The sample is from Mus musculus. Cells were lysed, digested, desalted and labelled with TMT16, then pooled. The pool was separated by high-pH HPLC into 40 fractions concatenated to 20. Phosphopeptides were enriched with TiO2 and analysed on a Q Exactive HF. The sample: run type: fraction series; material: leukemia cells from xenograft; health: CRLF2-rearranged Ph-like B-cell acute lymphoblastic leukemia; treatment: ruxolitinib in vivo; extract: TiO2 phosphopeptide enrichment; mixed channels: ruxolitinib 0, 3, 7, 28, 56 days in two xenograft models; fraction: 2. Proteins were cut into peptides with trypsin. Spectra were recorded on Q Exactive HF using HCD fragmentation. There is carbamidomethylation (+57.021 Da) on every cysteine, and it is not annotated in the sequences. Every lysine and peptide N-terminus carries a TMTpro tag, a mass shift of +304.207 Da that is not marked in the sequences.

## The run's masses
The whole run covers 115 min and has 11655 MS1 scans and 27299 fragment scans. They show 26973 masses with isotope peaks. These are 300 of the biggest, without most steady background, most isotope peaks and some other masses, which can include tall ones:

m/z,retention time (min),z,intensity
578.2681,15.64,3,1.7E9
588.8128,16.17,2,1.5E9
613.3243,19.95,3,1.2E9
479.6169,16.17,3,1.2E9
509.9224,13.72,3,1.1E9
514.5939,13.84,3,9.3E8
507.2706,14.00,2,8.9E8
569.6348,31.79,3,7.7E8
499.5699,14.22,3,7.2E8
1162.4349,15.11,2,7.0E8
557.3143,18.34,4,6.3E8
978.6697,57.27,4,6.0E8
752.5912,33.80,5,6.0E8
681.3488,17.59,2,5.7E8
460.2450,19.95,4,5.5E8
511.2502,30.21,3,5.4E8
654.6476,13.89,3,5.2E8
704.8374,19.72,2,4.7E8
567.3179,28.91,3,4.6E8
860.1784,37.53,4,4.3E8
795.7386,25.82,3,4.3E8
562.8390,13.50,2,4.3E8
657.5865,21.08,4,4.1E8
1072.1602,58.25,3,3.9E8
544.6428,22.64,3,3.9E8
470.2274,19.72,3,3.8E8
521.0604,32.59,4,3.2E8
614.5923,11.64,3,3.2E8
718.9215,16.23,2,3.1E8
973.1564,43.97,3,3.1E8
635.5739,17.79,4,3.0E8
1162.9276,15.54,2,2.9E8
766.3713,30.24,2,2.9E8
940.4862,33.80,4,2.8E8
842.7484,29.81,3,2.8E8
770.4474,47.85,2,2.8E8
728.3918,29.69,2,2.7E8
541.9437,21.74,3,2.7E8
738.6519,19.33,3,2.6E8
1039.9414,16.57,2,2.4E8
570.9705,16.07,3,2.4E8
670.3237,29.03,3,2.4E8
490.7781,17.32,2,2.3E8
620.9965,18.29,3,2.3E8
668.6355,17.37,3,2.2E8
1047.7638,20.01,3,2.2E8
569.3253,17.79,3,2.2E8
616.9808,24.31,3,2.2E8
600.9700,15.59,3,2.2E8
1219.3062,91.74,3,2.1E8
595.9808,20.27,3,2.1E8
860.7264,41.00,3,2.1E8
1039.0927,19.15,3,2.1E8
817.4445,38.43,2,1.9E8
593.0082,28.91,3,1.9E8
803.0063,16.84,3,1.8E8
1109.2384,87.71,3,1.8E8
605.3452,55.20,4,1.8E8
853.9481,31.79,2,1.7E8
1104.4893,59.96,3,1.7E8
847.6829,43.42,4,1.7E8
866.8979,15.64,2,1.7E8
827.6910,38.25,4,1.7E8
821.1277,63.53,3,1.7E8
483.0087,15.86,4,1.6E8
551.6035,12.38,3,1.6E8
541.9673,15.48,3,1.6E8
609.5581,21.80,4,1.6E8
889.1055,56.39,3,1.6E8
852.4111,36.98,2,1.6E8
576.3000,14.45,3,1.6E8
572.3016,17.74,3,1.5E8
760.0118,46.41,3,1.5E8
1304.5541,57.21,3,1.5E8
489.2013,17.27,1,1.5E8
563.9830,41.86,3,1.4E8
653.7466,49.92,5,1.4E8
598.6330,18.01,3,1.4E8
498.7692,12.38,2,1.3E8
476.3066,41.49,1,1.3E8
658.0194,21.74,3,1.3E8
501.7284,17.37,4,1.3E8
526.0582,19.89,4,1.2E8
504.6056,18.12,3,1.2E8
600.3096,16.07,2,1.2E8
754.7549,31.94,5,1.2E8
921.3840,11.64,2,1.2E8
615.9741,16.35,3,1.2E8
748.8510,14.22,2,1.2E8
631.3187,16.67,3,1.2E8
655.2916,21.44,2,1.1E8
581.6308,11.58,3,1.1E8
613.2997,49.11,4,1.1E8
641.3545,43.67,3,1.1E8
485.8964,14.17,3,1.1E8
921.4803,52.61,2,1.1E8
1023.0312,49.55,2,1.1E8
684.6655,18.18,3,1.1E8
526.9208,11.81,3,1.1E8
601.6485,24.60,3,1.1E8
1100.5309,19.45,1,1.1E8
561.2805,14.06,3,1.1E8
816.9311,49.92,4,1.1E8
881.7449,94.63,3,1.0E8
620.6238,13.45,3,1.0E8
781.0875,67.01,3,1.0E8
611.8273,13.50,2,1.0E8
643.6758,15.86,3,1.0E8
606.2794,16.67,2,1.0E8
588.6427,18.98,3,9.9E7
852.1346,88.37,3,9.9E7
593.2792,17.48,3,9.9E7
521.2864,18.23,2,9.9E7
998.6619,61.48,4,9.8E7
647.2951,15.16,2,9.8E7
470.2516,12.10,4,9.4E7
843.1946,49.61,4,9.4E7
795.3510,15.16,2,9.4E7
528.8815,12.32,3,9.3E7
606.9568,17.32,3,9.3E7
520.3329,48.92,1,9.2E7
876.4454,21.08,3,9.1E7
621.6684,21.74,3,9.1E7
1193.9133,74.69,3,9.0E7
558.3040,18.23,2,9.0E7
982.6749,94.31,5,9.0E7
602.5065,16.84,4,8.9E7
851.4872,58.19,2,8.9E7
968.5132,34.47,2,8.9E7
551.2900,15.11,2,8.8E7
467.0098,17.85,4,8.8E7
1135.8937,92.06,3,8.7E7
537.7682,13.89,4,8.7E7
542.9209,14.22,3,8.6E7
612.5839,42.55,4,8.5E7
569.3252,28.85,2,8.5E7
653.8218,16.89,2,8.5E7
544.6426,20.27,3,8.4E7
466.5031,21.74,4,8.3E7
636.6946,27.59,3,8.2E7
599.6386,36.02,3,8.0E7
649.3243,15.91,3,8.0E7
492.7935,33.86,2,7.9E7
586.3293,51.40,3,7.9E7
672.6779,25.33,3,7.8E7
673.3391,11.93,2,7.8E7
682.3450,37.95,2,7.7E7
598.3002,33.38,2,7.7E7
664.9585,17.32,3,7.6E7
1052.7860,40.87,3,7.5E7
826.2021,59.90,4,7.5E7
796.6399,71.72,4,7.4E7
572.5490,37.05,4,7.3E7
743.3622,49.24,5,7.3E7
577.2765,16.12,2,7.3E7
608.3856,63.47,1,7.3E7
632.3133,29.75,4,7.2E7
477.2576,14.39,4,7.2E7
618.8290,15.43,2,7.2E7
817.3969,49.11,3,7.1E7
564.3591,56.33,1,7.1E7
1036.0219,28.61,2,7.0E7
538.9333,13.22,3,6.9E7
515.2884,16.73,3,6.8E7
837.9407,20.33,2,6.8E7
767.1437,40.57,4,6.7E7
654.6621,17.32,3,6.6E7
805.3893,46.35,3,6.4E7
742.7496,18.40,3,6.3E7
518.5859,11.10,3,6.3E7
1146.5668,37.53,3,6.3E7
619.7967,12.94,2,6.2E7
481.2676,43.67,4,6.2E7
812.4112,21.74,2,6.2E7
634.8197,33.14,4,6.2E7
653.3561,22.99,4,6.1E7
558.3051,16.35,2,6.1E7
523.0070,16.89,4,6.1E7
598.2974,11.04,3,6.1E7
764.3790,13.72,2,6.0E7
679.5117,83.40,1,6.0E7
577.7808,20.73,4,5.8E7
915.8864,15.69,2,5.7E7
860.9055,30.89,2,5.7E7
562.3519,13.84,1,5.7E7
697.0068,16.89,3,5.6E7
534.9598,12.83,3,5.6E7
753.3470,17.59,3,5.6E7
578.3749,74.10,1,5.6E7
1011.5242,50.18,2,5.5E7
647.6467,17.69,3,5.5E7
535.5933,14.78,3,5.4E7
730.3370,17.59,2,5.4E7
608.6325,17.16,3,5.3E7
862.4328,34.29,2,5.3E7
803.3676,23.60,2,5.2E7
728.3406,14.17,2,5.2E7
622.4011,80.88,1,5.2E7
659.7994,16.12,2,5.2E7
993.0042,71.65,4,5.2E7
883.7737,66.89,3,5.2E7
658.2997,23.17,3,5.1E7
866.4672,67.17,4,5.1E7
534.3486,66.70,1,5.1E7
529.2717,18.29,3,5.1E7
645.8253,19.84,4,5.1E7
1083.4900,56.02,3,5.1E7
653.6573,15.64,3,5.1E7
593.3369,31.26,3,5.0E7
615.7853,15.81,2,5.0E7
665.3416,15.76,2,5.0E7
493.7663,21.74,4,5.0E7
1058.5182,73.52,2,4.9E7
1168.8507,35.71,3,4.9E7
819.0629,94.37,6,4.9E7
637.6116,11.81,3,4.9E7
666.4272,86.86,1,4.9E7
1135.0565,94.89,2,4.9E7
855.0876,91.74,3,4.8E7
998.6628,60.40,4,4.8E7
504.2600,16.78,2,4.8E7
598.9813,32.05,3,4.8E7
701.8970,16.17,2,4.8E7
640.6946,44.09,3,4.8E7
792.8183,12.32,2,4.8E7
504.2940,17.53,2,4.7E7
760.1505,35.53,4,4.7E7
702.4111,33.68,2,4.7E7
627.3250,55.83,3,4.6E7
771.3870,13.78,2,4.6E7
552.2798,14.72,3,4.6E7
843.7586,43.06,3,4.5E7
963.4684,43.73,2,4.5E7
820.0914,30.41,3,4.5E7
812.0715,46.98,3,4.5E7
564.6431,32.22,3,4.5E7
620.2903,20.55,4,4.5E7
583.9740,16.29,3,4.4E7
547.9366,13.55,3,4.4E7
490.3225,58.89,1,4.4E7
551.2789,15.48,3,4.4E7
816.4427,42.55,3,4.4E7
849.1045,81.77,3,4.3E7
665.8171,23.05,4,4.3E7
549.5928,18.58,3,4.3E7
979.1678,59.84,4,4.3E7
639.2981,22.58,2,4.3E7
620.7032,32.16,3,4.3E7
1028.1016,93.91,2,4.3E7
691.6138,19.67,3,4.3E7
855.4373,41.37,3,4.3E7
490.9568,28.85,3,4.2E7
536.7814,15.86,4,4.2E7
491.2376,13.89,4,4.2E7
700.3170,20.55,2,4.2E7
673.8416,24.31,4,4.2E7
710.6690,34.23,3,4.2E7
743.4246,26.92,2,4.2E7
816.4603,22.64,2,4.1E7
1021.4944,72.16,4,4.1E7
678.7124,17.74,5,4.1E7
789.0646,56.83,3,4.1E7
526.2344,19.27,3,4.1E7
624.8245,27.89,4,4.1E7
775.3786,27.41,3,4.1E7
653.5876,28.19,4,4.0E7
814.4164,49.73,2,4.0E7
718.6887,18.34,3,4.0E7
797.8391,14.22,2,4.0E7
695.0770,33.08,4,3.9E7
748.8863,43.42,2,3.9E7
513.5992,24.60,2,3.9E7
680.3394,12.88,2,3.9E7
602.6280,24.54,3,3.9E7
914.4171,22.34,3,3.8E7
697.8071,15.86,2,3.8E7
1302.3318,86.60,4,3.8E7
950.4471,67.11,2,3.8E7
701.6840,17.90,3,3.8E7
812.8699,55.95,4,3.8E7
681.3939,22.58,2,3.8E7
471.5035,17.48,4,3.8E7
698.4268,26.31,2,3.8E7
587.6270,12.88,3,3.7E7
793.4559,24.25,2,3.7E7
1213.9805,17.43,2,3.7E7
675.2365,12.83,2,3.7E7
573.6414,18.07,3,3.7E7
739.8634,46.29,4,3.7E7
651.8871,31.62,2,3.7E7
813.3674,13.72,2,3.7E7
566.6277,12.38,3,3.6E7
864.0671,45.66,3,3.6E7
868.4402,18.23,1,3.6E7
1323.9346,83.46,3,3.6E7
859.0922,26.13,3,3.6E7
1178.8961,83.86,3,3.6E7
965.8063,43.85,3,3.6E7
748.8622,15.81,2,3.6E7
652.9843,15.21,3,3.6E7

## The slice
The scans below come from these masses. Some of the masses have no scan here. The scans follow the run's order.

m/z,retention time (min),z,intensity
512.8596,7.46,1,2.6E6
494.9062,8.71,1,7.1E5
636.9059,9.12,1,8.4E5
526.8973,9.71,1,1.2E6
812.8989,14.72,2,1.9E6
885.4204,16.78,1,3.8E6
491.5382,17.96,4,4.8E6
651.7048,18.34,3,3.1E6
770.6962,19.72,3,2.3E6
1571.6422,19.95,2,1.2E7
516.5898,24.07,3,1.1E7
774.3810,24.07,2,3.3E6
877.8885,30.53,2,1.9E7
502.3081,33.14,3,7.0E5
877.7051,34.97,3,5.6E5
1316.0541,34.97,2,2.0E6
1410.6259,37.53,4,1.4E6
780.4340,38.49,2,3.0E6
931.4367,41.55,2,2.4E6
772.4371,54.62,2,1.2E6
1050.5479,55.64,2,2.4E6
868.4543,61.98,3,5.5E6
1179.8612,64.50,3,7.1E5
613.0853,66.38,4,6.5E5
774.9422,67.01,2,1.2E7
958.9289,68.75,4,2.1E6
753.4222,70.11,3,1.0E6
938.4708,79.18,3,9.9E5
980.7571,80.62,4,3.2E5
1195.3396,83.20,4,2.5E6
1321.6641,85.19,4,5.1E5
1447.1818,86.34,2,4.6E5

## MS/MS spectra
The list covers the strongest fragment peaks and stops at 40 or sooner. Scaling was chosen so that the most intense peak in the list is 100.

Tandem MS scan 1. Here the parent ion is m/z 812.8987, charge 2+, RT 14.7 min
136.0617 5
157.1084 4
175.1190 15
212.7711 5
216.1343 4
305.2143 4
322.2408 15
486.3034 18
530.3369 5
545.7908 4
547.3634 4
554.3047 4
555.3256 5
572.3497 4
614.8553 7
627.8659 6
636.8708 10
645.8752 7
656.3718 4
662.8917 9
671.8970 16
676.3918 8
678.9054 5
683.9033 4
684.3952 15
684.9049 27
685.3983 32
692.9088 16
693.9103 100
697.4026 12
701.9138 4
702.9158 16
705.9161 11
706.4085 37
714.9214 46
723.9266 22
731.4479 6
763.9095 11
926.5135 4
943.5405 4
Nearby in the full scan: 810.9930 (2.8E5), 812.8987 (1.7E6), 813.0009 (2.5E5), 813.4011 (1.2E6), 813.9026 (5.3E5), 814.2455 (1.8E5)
Annotation: none
Suggested sequence: no peptide assigned

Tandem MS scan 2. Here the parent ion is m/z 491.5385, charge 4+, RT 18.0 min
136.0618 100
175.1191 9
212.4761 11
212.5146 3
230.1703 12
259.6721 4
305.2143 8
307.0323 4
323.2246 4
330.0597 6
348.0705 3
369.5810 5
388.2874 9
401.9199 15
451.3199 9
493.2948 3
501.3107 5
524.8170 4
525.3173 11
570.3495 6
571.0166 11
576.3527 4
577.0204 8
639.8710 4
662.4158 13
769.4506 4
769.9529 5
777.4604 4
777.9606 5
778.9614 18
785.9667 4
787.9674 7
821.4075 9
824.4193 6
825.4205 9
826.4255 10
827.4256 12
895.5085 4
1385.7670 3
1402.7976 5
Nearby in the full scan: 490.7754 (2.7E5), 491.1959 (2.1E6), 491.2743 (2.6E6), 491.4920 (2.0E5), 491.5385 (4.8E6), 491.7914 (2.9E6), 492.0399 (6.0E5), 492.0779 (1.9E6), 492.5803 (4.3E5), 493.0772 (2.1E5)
Annotation: 662.42 y3; 451.32 y1; 305.21 tag ion; 501.31 b2-NH3; 259.67 b2++
Suggested sequence: GRPSKS[+79.9663]PNK
Certainty: fair, 80%
Next best: GRPS[+79.9663]KSPNK [speculative, 10%]

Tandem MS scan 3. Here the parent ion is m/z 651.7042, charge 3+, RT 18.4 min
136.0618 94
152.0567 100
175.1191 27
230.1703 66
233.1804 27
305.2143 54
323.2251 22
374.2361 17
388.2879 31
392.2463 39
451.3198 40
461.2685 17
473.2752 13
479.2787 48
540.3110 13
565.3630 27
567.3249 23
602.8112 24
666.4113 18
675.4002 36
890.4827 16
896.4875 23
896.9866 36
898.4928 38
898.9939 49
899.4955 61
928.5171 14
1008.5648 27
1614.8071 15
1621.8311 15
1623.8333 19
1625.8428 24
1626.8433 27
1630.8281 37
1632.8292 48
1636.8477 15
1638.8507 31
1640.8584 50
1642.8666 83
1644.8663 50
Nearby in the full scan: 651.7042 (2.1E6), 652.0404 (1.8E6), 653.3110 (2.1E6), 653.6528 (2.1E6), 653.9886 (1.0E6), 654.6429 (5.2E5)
Annotation: 305.21 tag ion; 479.28 b2; 451.32 y1; 392.25 b1; 675.40 b4; 565.36 y2; 1008.56 y7; 666.41 y3; 461.27 b2-H2O; 928.52 b6-NH3; 473.28 b6++
Suggested sequence: SSPVNRPSSATNK
Certainty: firm, 99%
Next best: none found

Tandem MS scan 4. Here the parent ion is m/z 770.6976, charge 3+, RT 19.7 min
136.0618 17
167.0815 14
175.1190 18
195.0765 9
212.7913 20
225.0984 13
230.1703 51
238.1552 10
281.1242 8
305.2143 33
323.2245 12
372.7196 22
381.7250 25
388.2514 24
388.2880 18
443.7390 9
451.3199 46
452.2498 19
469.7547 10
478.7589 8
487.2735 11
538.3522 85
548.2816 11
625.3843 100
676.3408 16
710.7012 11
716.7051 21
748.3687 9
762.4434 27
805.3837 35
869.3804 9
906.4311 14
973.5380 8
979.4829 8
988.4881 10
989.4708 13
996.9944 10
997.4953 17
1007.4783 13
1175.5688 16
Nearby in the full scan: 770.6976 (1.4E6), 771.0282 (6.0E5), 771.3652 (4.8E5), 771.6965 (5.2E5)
Annotation: 625.38 y3; 538.35 y2; 451.32 y1; 805.38 b4-CH4SO; 305.21 tag ion; 762.44 y4; 381.73 y4++; 372.72 y4-H2O++; 452.25 b1; 676.34 b3-CH4SO; 906.43 b5-CH4SO; 1007.48 b6-CH4SO; 225.10 internal HS; 548.28 b2-CH4SO; 487.27 y6++; 869.38 b4; 973.54 y6; 478.76 y6-NH3++
Suggested sequence: M[+15.9949]CQETTVS[+79.9663]PNHSSK
Certainty: fair, 65%
Next best: M[+15.9949]CQET[+79.9663]TVSPNHSSK [speculative, 15%]; M[+15.9949]CQETT[+79.9663]VSPNHSSK [speculative, 15%]

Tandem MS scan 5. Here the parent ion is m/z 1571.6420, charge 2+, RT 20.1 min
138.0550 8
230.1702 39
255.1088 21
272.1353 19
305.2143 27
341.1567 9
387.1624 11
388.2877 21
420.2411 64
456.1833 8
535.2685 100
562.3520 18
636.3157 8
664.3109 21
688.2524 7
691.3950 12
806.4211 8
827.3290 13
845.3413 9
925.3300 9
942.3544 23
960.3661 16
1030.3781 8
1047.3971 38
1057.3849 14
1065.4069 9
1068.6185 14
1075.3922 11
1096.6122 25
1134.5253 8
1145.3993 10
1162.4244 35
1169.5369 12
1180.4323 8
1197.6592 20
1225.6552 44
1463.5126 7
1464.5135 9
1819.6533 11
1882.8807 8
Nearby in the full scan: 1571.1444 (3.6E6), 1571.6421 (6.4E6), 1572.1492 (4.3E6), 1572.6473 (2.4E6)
Annotation: 535.27 b2; 420.24 b1; 1225.66 b5; 1047.40 y10-H3PO4; 1162.42 y11-H3PO4; 305.21 tag ion; 1096.61 b4; 664.31 b3; 1197.66 a5; 272.14 internal DR; 562.35 internal EK; 1068.62 a4; 691.40 internal EKE; 387.16 internal DDR; 1464.51 y14-H3PO4 M+1; 1134.53 b14++; 806.42 internal DEKE; 636.32 a3; 1463.51 y14-H3PO4
Suggested sequence: DDEKEPEEGEDDRDS[+79.9663]ANGEDDS as its M+1 isotope
Certainty: good, 90%
Next best: none found

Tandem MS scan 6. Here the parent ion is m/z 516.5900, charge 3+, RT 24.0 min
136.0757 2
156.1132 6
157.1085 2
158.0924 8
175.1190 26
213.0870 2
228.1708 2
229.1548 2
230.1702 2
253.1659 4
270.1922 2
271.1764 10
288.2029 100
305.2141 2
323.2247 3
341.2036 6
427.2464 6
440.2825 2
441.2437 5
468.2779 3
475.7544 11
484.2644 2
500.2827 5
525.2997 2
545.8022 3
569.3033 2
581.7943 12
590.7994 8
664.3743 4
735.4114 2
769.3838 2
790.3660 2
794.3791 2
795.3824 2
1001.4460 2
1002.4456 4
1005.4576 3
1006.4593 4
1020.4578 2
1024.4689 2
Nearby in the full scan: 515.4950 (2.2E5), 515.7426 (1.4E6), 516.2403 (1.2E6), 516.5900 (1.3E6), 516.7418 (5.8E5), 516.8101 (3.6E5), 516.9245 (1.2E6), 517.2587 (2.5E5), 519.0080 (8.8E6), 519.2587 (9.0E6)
Annotation: 288.20 y2; 175.12 y1; 581.79 b8-H3PO4++; 475.75 b6-H3PO4++; 271.18 y2-NH3; 158.09 y1-NH3; 341.20 b3++; 500.28 y4; 441.24 b5++; 664.37 b3-NH3; 468.28 b1; 1005.46 y8-H2O; 136.08 Imm-Y; 305.21 tag ion; 735.41 b4-NH3; 270.19 y2-H2O; 213.09 internal PD; 525.30 b2; 569.30 y5-H3PO4; 769.38 y7-H3PO4; 157.11 y1-H2O; 440.28 a1
Suggested sequence: YGRAES[+79.9663]PDLR
Certainty: firm, 99%
Next best: none found

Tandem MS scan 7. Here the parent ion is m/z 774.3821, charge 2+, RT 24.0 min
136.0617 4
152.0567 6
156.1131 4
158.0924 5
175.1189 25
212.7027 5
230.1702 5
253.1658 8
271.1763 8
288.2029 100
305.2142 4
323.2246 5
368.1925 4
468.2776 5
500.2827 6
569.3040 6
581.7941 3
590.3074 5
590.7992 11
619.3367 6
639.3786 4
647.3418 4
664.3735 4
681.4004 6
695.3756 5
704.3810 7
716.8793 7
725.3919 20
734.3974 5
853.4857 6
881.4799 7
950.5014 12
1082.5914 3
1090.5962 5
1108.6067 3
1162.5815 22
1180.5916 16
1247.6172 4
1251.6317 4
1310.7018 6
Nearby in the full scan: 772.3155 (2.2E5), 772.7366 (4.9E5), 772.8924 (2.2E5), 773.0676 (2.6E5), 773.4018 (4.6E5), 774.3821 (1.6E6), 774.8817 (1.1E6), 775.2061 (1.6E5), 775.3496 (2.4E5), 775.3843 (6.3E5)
The same neutral mass as scan 6, in a different charge state and at about the same time. Shared peaks include that scan's b1, y1, y2 and y4.
Annotation: 288.20 y2; 175.12 y1; 1162.58 b8-H3PO4; 725.39 precursor-H3PO4++; 950.50 b6-H3PO4; 271.18 y2-NH3; 881.48 b5; 853.49 a5; 500.28 y4; 681.40 b3; 569.30 y5-H3PO4; 158.09 y1-NH3; 468.28 b1; 305.21 tag ion; 664.37 b3-NH3; 581.79 b8-H3PO4++
Suggested sequence: YGRAES[+79.9663]PDLR
Certainty: firm, 99%
Next best: none found

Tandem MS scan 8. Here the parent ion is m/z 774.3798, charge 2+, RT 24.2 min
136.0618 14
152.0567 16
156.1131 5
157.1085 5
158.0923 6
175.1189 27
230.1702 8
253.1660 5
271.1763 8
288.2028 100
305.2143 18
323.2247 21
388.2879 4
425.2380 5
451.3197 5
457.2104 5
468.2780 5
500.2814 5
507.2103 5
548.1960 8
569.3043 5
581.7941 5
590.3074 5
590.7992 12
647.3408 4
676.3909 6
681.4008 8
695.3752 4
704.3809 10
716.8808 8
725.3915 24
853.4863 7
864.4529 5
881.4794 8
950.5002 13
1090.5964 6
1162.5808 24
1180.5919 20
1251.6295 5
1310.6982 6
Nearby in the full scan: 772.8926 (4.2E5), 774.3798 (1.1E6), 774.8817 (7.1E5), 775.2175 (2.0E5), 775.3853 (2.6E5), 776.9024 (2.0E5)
Same neutral mass as scan 6, in a different charge state and at about the same time. Recurring here: that scan's b1, y1, y2 and y4.
Annotation: 288.20 y2; 175.12 y1; 1162.58 b8-H3PO4; 725.39 precursor-H3PO4++; 305.21 tag ion; 950.50 b6-H3PO4; 271.18 y2-NH3; 681.40 b3; 881.48 b5; 853.49 a5; 158.09 y1-NH3; 500.28 y4; 468.28 b1; 864.45 b5-NH3; 569.30 y5-H3PO4; 157.11 y1-H2O; 581.79 b8-H3PO4++
Suggested sequence: YGRAES[+79.9663]PDLR
Certainty: firm, 99%
Next best: none found

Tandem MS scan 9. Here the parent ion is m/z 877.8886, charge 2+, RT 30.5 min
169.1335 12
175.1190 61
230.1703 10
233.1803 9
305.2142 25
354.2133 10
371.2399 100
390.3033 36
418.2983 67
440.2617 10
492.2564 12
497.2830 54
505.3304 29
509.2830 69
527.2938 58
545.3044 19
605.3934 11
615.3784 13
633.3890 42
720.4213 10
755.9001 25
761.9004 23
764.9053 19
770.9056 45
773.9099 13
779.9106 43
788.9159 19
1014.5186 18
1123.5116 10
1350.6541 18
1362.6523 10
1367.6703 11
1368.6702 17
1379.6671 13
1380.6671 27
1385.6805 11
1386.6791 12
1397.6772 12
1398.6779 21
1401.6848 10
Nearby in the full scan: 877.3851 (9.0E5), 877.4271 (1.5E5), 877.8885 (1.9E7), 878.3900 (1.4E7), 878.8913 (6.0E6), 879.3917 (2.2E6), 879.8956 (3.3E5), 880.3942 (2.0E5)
Annotation: 371.24 y3; 418.30 b1; 175.12 y1; 527.29 y5-H3PO4; 633.39 b3; 390.30 a1; 505.33 b2; 305.21 tag ion; 615.38 b3-H2O; 605.39 a3; 354.21 y3-NH3; 440.26 y4-H3PO4; 720.42 b4
Suggested sequence: LSQSS[+79.9663]QDSS[+79.9663]PVR
Certainty: good, 90%
Next best: none found

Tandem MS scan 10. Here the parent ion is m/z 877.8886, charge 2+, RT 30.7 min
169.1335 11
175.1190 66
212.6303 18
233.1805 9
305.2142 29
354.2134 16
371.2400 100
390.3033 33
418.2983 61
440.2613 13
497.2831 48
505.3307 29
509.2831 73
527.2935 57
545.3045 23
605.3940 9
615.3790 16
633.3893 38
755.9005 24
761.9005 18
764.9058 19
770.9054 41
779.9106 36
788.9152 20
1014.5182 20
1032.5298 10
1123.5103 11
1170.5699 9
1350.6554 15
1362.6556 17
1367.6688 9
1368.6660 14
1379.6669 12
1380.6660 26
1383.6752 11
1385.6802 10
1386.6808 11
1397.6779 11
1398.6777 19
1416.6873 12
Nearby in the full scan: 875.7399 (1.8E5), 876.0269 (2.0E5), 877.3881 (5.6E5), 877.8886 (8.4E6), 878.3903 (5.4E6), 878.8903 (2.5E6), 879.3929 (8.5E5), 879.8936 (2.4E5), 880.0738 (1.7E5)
Same precursor as scan 9 and at about the same time. The peaks in common include scan 9's b1, b2, b3, y1 and y3.
Annotation: 371.24 y3; 175.12 y1; 418.30 b1; 527.29 y5-H3PO4; 633.39 b3; 390.30 a1; 505.33 b2; 305.21 tag ion; 615.38 b3-H2O; 354.21 y3-NH3; 440.26 y4-H3PO4; 1032.53 b7-H3PO4; 605.39 a3
Suggested sequence: LSQSS[+79.9663]QDSS[+79.9663]PVR
Certainty: tentative, 55%
Next best: LSQS[+79.9663]SQDSS[+79.9663]PVR [tentative, 40%]

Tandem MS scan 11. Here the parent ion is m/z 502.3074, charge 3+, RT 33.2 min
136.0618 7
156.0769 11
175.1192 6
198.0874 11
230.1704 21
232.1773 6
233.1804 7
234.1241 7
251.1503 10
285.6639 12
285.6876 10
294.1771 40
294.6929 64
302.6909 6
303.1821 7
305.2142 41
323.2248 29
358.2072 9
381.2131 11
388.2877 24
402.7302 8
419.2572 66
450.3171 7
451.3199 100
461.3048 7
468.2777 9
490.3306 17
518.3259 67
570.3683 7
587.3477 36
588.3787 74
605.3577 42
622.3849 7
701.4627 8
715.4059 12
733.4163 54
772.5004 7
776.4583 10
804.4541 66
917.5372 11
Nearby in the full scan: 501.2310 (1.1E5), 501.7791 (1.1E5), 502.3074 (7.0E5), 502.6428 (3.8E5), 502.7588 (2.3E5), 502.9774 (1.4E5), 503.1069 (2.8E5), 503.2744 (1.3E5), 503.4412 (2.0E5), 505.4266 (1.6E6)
Annotation: 451.32 y1; 588.38 y2; 518.33 b2; 419.26 b1; 804.45 b5; 294.69 y2++; 733.42 b4; 605.36 b3; 305.21 tag ion; 587.35 b3-H2O; 490.33 a2; 715.41 b4-H2O; 917.54 b6; 776.46 a5; 251.15 internal IH; 701.46 y3; 772.50 y4; 570.37 y2-H2O
Suggested sequence: NVSQAIHK
Certainty: firm, 99%
Next best: none found

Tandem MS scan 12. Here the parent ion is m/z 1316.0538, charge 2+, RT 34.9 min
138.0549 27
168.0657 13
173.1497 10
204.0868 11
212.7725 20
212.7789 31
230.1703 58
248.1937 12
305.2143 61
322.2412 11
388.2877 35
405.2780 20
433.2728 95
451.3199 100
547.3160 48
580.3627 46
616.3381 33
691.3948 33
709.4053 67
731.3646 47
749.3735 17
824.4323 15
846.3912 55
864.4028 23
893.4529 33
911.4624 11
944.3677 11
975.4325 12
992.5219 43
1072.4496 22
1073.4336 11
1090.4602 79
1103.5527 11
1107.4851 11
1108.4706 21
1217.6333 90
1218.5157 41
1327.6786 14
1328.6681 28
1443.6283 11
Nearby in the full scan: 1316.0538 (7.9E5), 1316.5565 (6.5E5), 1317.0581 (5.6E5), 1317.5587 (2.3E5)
Annotation: 451.32 y1; 433.27 b1; 1217.63 y8-H3PO4; 1090.46 b7-H3PO4; 709.41 y3; 305.21 tag ion; 846.39 b5-H3PO4; 547.32 b2; 731.36 b4-H3PO4; 580.36 y2; 992.52 y6-H3PO4; 1218.52 b8-H3PO4; 893.45 y5-H3PO4; 616.34 b3-H3PO4; 691.39 y3-H2O; 405.28 a1; 824.43 y4; 975.43 b6-H3PO4; 1443.63 b10-H3PO4; 944.37 b5
Suggested sequence: QNS[+79.9663]DDEDQPQVS[+79.9663]DEEK
Certainty: firm, 99%
Next best: none found

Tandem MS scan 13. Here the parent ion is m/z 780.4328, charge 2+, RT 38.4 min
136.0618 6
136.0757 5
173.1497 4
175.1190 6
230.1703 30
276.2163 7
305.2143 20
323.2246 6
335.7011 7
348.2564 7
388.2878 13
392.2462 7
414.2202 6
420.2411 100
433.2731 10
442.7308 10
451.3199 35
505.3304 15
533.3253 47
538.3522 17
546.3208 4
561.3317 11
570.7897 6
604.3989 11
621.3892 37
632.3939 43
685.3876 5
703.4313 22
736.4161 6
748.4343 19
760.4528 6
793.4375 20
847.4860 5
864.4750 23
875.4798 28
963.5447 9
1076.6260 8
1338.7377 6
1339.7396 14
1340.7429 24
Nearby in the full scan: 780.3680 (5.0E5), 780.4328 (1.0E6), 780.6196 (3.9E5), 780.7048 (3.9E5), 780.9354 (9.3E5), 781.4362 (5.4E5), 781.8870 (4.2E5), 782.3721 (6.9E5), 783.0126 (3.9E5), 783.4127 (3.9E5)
Annotation: 420.24 b1; 533.33 b2; 632.39 b3; 621.39 y3-CH4SO; 451.32 y1; 875.48 b6; 864.48 y6-CH4SO; 703.43 b4; 305.21 tag ion; 793.44 y5-CH4SO; 748.43 precursor-CH4SO++; 538.35 y2; 505.33 a2; 604.40 a3; 963.54 y7-CH4SO; 1076.63 y8-CH4SO; 392.25 a1; 760.45 b5; 736.42 y4-CH4SO; 685.39 y3; 847.49 a6
Suggested sequence: DIVAGDM[+15.9949]SK
Certainty: firm, 99%
Next best: none found

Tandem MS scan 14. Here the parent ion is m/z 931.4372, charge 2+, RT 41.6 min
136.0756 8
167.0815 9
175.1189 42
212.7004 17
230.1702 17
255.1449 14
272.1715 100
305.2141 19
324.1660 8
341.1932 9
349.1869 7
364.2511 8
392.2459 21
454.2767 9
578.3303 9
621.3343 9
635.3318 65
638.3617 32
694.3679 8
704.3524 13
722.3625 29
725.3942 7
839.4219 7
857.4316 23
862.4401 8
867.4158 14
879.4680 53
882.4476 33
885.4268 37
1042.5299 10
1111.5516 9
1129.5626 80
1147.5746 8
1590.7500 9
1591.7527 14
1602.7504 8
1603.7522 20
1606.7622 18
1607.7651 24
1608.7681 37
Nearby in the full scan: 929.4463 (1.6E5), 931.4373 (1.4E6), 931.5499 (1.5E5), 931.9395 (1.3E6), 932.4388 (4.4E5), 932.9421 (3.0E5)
Annotation: 272.17 y2; 1129.56 y11-H3PO4; 635.33 b3; 879.47 y9-H3PO4; 175.12 y1; 885.43 b5; 882.45 precursor-H3PO4++; 638.36 y6-H3PO4; 722.36 b4; 857.43 a5; 392.25 b1; 305.21 tag ion; 867.42 b5-H2O; 255.14 y2-NH3; 704.35 b4-H2O; 1042.53 y10-H3PO4; 454.28 y4-H3PO4; 341.19 y3-H3PO4; 136.08 Imm-Y; 694.37 a4; 364.25 a1; 725.39 y7-H3PO4
Suggested sequence: SQDSYPGSPSLS[+79.9663]PR
Certainty: firm, 99%
Next best: none found

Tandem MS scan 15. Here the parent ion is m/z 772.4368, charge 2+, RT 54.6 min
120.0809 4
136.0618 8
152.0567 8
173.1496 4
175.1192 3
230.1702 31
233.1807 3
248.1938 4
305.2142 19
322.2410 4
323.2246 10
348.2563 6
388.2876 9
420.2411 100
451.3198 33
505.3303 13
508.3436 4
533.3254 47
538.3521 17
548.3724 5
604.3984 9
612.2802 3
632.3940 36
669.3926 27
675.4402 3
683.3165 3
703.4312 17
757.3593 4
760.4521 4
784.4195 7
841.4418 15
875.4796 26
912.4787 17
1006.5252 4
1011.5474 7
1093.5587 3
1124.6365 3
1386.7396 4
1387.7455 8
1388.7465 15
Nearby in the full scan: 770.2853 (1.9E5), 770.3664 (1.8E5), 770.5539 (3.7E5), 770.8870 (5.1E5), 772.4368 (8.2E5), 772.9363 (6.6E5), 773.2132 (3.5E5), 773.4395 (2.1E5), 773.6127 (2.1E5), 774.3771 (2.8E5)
Against scan 13, this peptide measures about 15.99 Da lighter. Shared peaks include scan 13's b1, b2, b3, b4, b5, b6, y1 and y2. Shifted by that mass: scan 13's y3 to 669.39.
Annotation: 420.24 b1; 533.33 b2; 632.39 b3; 451.32 y1; 669.39 y3; 875.48 b6; 305.21 tag ion; 538.35 y2; 703.43 b4; 912.48 y6; 841.44 y5; 505.33 a2; 604.40 a3; 1011.55 y7; 784.42 y4; 760.45 b5; 1006.53 b7; 1124.64 y8; 675.44 a4; 1093.56 b8
Suggested sequence: DIVAGDMSK
Certainty: firm, 99%
Next best: none found

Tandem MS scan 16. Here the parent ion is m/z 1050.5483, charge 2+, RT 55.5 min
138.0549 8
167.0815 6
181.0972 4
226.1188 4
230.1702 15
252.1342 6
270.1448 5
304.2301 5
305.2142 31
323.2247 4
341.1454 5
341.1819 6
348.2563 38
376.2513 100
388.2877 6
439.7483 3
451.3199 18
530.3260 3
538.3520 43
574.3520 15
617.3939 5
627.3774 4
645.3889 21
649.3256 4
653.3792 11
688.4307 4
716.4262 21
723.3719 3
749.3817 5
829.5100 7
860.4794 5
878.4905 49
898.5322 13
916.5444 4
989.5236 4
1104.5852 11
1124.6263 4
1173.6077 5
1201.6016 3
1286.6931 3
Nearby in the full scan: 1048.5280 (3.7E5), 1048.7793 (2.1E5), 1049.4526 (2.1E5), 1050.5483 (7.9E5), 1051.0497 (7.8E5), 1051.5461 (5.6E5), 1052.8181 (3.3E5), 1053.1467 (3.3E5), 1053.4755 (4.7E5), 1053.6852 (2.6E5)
Annotation: 376.25 b1; 878.49 y5; 538.35 y2; 348.26 a1; 305.21 tag ion; 716.43 b5; 645.39 b4; 451.32 y1; 574.35 b3; 898.53 b7-H3PO4; 1104.59 y7; 653.38 y3; 829.51 b6; 341.18 internal PTAA; 252.13 internal PTA-H2O; 341.15 internal PQD; 860.48 y5-H2O; 617.39 a4; 270.14 internal PTA; 1173.61 y8-H3PO4; 688.43 a5; 627.38 b4-H2O; 1124.63 b9-H3PO4; 989.52 y6-H2O; 226.12 internal PQ; 1286.69 y9-H3PO4
Suggested sequence: APTAALS[+79.9663]PEPQDSK
Certainty: firm, 99%
Next best: none found

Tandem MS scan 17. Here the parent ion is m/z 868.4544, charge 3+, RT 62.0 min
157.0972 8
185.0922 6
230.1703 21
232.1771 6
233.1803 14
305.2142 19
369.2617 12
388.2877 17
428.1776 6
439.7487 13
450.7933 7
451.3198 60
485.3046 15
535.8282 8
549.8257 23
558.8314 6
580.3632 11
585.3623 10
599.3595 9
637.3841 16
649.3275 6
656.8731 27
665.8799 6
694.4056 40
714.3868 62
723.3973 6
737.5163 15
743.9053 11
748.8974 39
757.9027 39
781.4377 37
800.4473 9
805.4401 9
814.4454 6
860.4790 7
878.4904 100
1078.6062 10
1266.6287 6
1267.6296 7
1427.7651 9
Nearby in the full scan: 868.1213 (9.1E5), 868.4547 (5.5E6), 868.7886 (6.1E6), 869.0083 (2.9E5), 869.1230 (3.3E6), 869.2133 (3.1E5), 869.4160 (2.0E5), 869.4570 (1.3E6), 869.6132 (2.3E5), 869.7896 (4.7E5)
Annotation: 878.49 y6; 714.39 b7-H3PO4++; 451.32 y1; 694.41 y4; 757.90 b8-H3PO4++; 781.44 y5; 656.87 b6-H3PO4++; 549.83 b4-H3PO4++; 305.21 tag ion; 637.38 y3; 485.30 b3-H3PO4++; 737.52 b1; 439.75 y6++; 369.26 b1++; 580.36 y2; 1078.61 y8; 599.36 b5-H3PO4++; 1427.77 b7-H3PO4; 157.10 internal PS-CO; 450.79 b2++; 860.48 y6-H2O; 814.45 b9-H3PO4++; 185.09 internal PS; 428.18 internal PSGGE
Suggested sequence: KYS[+79.9663]EVDDSLPSGGEK
Certainty: firm, 99%
Next best: none found

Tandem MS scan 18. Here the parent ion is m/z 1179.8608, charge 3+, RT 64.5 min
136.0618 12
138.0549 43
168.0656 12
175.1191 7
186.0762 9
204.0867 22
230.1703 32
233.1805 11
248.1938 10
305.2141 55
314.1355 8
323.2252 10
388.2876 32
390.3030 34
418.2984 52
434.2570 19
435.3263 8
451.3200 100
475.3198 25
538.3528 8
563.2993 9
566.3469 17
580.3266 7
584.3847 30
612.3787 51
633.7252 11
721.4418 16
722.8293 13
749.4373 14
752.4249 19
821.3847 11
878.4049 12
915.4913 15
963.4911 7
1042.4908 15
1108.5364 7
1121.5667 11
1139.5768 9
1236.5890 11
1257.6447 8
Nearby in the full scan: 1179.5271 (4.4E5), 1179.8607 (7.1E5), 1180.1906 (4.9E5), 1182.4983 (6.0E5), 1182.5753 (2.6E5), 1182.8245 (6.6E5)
Annotation: 451.32 y1; 305.21 tag ion; 418.30 b1; 612.38 b3; 390.30 a1; 584.38 a3; 475.32 b2; 752.42 y3; 566.35 y2; 721.44 a4; 915.49 y4; 749.44 b4; 1121.57 b8-H2O; 1236.59 b9-H2O; 1139.58 b8; 1257.64 y7
Suggested sequence: IGHHSTSDDS[+79.9663]SAYRS[+79.9663]VDEVNYWDK as its M+1 isotope
Certainty: speculative, 10%
Next best: IGHHSTSDDS[+79.9663]S[+79.9663]AYRSVDEVNYWDK as its M+1 isotope [speculative, 10%]; IGHHS[+79.9663]TSDDS[+79.9663]SAYRSVDEVNYWDK as its M+1 isotope [speculative, 5%]; IGHHS[+79.9663]TSDDSSAYRS[+79.9663]VDEVNYWDK as its M+1 isotope [speculative, 5%]; something else [fair, 70%]

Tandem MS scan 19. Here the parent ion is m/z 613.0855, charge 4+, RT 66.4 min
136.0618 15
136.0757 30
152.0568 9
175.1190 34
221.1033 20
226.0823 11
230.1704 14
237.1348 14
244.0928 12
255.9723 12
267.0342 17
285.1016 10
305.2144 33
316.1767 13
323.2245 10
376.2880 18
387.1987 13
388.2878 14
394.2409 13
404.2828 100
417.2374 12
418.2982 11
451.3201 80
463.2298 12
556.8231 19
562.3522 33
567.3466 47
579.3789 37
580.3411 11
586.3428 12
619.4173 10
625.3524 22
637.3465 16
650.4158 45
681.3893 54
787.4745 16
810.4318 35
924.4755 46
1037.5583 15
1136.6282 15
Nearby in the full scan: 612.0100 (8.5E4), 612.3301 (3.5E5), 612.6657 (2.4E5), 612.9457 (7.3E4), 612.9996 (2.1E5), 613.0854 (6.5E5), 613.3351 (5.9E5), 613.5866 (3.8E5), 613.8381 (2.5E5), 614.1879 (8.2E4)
Annotation: 404.28 b1; 451.32 y1; 681.39 b3; 567.35 b2; 924.48 b5; 650.42 y3; 579.38 y2; 810.43 b4; 305.21 tag ion; 562.35 y2-NH3; 136.08 Imm-Y; 376.29 a1; 637.35 b8++; 787.47 y4; 1037.56 b6; 1136.63 b7; 237.13 internal VH; 394.24 y4++; 244.09 internal NE; 226.08 internal NE-H2O; 285.10 internal HM[+15.9949]
Suggested sequence: VYNENLVHM[+15.9949]IEHAQK
Certainty: firm, 99%
Next best: none found

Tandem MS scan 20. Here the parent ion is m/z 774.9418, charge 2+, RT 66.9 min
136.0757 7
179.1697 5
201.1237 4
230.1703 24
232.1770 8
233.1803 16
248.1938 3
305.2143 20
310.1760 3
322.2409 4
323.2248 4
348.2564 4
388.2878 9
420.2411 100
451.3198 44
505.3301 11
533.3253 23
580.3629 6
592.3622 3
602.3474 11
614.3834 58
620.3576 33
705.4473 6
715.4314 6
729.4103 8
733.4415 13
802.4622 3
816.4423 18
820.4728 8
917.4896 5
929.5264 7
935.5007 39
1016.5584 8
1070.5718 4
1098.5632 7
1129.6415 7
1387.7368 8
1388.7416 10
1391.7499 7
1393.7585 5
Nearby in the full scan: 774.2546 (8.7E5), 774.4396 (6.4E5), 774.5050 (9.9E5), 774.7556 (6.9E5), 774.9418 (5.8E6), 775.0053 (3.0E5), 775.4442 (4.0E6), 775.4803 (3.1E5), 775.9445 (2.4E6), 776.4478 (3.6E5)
Annotation: none
Suggested sequence: unidentified

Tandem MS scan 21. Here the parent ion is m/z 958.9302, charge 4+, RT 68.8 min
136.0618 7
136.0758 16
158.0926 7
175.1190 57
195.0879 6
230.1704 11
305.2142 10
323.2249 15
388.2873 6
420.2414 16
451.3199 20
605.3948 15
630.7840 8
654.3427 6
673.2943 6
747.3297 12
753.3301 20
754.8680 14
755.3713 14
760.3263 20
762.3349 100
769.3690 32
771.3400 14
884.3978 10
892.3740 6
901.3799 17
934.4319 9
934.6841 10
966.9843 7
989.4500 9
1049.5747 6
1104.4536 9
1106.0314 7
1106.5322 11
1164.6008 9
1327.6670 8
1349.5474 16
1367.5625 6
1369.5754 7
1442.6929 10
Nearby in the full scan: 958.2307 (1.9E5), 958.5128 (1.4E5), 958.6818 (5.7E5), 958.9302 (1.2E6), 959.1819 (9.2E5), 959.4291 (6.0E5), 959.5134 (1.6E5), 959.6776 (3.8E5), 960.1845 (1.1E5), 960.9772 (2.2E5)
Annotation: 762.33 y13-H3PO4++; 175.12 y1; 769.37 b4; 760.33 y6; 901.38 y15-H3PO4++; 420.24 b1; 136.08 Imm-Y; 755.37 b11++ M+1; 754.87 b11++; 1106.53 b17++ M+1; 884.40 b5; 305.21 tag ion; 1104.45 y9; 630.78 y10++; 158.09 y1-NH3; 966.98 b15++; 1106.03 b17++; 195.09 internal HG; 673.29 y5; 654.34 b3
Suggested sequence: DSFDDRGPSLNPVLDYDHGS[+79.9663]RSQESGYYDR as its M+1 isotope
Certainty: good, 85%
Next best: something else [speculative, 15%]

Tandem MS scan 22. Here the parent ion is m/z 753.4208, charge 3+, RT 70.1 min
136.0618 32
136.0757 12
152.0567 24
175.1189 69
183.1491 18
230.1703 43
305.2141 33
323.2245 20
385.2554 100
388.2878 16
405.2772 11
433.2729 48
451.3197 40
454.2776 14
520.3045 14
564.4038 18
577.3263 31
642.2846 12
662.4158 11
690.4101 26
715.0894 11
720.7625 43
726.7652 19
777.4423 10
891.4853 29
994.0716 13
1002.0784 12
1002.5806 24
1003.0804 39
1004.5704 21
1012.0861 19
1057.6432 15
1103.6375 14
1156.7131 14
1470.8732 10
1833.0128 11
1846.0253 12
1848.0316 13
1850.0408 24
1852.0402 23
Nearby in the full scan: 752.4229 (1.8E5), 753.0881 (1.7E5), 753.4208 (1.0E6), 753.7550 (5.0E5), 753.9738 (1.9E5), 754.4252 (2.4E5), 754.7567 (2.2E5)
Annotation: 385.26 y3; 175.12 y1; 433.27 b1; 720.76 precursor-H3PO4+++; 305.21 tag ion; 577.33 b3; 891.49 b6; 690.41 b4; 1004.57 b7; 1057.64 y7-H3PO4; 1103.64 b8; 520.30 b2; 454.28 y4-H3PO4; 1156.71 y8-H3PO4; 405.28 a1; 662.42 a4; 777.44 b5; 1470.87 y11-H3PO4
Suggested sequence: QSGLSNLVNGKS[+79.9663]PIR
Certainty: firm, 99%
Next best: none found

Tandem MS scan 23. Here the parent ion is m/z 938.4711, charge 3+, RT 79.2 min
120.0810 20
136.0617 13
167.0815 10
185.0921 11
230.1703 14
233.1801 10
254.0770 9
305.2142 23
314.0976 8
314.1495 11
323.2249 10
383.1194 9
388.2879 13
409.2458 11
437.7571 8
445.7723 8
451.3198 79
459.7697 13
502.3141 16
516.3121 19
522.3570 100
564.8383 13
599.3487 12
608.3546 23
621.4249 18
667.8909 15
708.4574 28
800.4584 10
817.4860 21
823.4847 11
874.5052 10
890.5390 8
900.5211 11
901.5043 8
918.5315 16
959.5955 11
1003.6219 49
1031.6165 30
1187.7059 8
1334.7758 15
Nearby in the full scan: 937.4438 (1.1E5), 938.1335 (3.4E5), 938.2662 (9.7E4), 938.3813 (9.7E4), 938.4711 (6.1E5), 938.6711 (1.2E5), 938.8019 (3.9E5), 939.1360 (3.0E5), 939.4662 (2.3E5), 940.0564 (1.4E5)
Annotation: 522.36 y2; 451.32 y1; 1003.62 a6; 1031.62 b6; 708.46 y4; 305.21 tag ion; 608.35 b8++; 817.49 b4; 120.08 Imm-F; 516.31 b6++; 621.42 y3; 918.53 b5; 459.77 b5++; 564.84 b7++; 599.35 b8-H2O++; 409.25 b4++; 823.48 y5; 900.52 b5-H2O; 185.09 internal PS; 167.08 internal PS-H2O; 800.46 b4-NH3; 890.54 a5; 901.50 b5-NH3
Suggested sequence: RNLETLPSFSS[+79.9663]DEEDSVAK as its M+1 isotope
Certainty: tentative, 45%
Next best: RNLETLPSFS[+79.9663]SDEEDSVAK as its M+1 isotope [speculative, 30%]; RNLETLPS[+79.9663]FSSDEEDSVAK as its M+1 isotope [speculative, 25%]

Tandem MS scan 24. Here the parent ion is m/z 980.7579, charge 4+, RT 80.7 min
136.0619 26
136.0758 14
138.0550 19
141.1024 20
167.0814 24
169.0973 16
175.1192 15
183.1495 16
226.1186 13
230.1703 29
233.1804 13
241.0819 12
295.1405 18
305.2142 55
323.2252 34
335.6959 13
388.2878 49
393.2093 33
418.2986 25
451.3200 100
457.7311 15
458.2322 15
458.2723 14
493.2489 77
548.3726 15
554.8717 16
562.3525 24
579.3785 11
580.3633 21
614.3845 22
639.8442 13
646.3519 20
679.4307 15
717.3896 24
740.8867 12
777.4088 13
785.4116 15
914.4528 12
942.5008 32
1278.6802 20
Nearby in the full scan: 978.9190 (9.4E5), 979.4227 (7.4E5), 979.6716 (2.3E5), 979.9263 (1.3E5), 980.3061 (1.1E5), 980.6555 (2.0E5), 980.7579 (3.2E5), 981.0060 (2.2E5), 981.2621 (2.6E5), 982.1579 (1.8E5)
Annotation: 493.25 b6++; 305.21 tag ion; 393.21 b4++; 942.50 y9; 418.30 b1; 717.39 y7; 1278.68 y13-H3PO4; 646.35 y6; 785.41 b4; 458.23 b5++ M+1; 175.12 y1; 457.73 b5++; 458.27 y4; 639.84 y13-H3PO4++; 335.70 b3++; 914.45 b5
Suggested sequence: LHDDEAMETEKPLLPSQPAVS[+79.9663]PQASTPVSR as its M+1 isotope
Certainty: good, 90%
Next best: none found

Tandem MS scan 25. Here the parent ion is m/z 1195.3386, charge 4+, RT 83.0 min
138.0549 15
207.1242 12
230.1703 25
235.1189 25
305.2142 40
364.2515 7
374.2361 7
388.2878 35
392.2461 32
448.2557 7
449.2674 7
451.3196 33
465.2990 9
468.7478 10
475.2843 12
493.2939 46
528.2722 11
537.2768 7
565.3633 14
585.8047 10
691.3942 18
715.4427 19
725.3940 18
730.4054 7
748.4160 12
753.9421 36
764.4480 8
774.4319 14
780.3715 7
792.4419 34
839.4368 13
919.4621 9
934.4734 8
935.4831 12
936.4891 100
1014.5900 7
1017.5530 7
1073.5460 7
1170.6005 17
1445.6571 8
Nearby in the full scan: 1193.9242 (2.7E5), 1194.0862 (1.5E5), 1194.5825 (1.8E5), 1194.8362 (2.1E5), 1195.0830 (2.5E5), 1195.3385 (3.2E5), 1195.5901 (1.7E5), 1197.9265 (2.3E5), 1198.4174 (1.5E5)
Annotation: 936.49 y5; 493.29 b2; 305.21 tag ion; 753.94 b9++; 792.44 b5; 451.32 y1; 392.25 b1; 235.12 internal PH; 715.44 internal PQGK; 691.39 b4; 725.39 y3; 1170.60 y7; 565.36 y2; 774.43 b5-H2O; 839.44 y4; 207.12 internal PH-CO; 475.28 b2-H2O; 585.80 y7++; 468.75 y5++; 919.46 y5-NH3; 465.30 a2; 934.47 y13++; 764.45 a5; 1445.66 y9; 537.28 y6++; 364.25 a1; 1017.55 b7; 1073.55 y6
Suggested sequence: STPTTPQGKPETTFLDQGCSS[+79.9663]PVLIDCPHPNCNK as its M+2 isotope
Certainty: tentative, 55%
Next best: STPTTPQGKPETTFLDQGCS[+79.9663]SPVLIDCPHPNCNK as its M+2 isotope [speculative, 10%]; STPTTPQGKPET[+79.9663]TFLDQGCSSPVLIDCPHPNCNK as its M+2 isotope [speculative, 10%]; STPTTPQGKPETT[+79.9663]FLDQGCSSPVLIDCPHPNCNK as its M+2 isotope [speculative, 10%]

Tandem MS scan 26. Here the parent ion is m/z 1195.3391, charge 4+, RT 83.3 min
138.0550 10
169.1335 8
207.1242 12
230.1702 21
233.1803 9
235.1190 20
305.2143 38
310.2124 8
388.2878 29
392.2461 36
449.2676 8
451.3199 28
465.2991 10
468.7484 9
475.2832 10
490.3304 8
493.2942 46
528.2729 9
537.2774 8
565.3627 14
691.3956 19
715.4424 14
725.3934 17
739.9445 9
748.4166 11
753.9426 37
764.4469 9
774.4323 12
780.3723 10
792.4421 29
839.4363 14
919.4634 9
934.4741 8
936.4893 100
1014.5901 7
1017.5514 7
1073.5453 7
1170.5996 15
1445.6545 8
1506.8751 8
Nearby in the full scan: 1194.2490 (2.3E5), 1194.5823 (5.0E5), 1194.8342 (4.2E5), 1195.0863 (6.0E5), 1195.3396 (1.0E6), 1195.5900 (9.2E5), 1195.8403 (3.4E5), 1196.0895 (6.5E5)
Annotation: 936.49 y5; 493.29 b2; 305.21 tag ion; 753.94 b9++; 392.25 b1; 792.44 b5; 451.32 y1; 235.12 internal PH; 691.40 b4; 725.39 y3; 1170.60 y7; 839.44 y4; 715.44 internal PQGK; 565.36 y2; 207.12 internal PH-CO; 774.43 b5-H2O; 475.28 b2-H2O; 465.30 a2; 468.75 y5++; 764.45 a5; 919.46 y5-NH3; 1506.88 b9; 310.21 internal PVL; 537.28 y6++; 1445.65 y9; 490.33 internal GK; 934.47 y13++; 1073.55 y6; 1017.55 b7
Suggested sequence: STPTTPQGKPETTFLDQGCSS[+79.9663]PVLIDCPHPNCNK as its M+2 isotope
Certainty: tentative, 55%
Next best: STPTTPQGKPETTFLDQGCS[+79.9663]SPVLIDCPHPNCNK as its M+2 isotope [speculative, 10%]; STPTTPQGKPET[+79.9663]TFLDQGCSSPVLIDCPHPNCNK as its M+2 isotope [speculative, 10%]; STPTTPQGKPETT[+79.9663]FLDQGCSSPVLIDCPHPNCNK as its M+2 isotope [speculative, 10%]

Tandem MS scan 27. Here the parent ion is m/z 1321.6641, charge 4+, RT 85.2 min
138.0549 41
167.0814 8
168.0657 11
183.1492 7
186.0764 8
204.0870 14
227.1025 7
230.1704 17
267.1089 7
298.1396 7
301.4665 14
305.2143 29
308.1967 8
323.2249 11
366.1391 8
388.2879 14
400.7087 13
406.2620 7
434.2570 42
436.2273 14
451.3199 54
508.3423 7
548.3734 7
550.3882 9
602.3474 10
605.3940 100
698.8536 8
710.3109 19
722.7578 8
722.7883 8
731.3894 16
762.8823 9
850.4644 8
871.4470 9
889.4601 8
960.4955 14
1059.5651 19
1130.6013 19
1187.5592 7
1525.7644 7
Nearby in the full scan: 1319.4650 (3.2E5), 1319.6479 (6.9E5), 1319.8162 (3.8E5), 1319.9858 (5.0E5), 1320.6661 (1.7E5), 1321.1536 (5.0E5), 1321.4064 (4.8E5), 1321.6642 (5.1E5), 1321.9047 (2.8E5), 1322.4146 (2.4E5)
Annotation: none
Suggested sequence: no reliable match

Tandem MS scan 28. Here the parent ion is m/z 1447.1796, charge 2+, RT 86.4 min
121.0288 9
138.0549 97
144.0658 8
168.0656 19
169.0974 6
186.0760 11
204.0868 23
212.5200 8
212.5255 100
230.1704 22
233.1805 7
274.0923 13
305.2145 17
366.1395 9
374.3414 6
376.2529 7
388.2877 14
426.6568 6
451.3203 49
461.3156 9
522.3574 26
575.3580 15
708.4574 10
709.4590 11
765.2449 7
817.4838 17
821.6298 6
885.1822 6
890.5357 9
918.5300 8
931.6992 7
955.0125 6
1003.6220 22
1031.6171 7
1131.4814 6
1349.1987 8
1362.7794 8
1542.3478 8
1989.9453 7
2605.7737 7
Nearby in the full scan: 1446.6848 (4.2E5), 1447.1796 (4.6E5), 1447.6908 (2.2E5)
Annotation: 451.32 y1; 522.36 y2; 1003.62 a6; 305.21 tag ion; 817.48 b4; 575.36 b2; 709.46 y4 M+1; 708.46 y4; 890.54 a5; 461.32 b1; 918.53 b5; 1362.78 b9; 1031.62 b6
Suggested sequence: RNLETLPSFS[+79.9663]S[+79.9663]DEEDSVAK as its M+1 isotope
Certainty: fair, 65%
Next best: RNLETLPS[+79.9663]FSS[+79.9663]DEEDSVAK as its M+1 isotope [speculative, 10%]; RNLETLPS[+79.9663]FS[+79.9663]SDEEDSVAK as its M+1 isotope [speculative, 10%]; something else [speculative, 15%]

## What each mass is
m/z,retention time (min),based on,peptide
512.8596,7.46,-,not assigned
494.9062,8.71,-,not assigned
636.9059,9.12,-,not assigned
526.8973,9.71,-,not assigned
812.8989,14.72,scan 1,not assigned
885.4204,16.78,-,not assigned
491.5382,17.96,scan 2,GRPSKS[+79.9663]PNK (site uncertain)
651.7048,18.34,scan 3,SSPVNRPSSATNK
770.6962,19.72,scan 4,M[+15.9949]CQETTVS[+79.9663]PNHSSK (site uncertain)
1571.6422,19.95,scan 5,DDEKEPEEGEDDRDS[+79.9663]ANGEDDS as its M+1 isotope
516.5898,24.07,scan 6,YGRAES[+79.9663]PDLR
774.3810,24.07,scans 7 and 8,YGRAES[+79.9663]PDLR
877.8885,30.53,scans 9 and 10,LSQSS[+79.9663]QDSS[+79.9663]PVR
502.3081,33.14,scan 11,NVSQAIHK
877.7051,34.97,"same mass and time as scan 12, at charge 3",QNS[+79.9663]DDEDQPQVS[+79.9663]DEEK
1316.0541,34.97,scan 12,QNS[+79.9663]DDEDQPQVS[+79.9663]DEEK
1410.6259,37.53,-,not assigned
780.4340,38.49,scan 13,DIVAGDM[+15.9949]SK
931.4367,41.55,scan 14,SQDSYPGSPSLS[+79.9663]PR
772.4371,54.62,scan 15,DIVAGDMSK
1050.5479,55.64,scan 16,APTAALS[+79.9663]PEPQDSK
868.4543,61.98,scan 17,KYS[+79.9663]EVDDSLPSGGEK
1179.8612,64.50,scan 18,IGHHSTSDDS[+79.9663]SAYRS[+79.9663]VDEVNYWDK as its M+1 isotope (only a guess)
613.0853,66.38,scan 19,VYNENLVHM[+15.9949]IEHAQK
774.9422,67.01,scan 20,not assigned
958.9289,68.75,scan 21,DSFDDRGPSLNPVLDYDHGS[+79.9663]RSQESGYYDR as its M+1 isotope
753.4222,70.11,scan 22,QSGLSNLVNGKS[+79.9663]PIR
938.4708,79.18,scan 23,RNLETLPSFSS[+79.9663]DEEDSVAK as its M+1 isotope (site uncertain)
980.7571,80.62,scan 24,LHDDEAMETEKPLLPSQPAVS[+79.9663]PQASTPVSR as its M+1 isotope
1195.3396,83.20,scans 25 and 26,STPTTPQGKPETTFLDQGCSS[+79.9663]PVLIDCPHPNCNK as its M+2 isotope (site uncertain)
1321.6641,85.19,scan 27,not assigned
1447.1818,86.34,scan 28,RNLETLPSFS[+79.9663]S[+79.9663]DEEDSVAK as its M+1 isotope (site uncertain)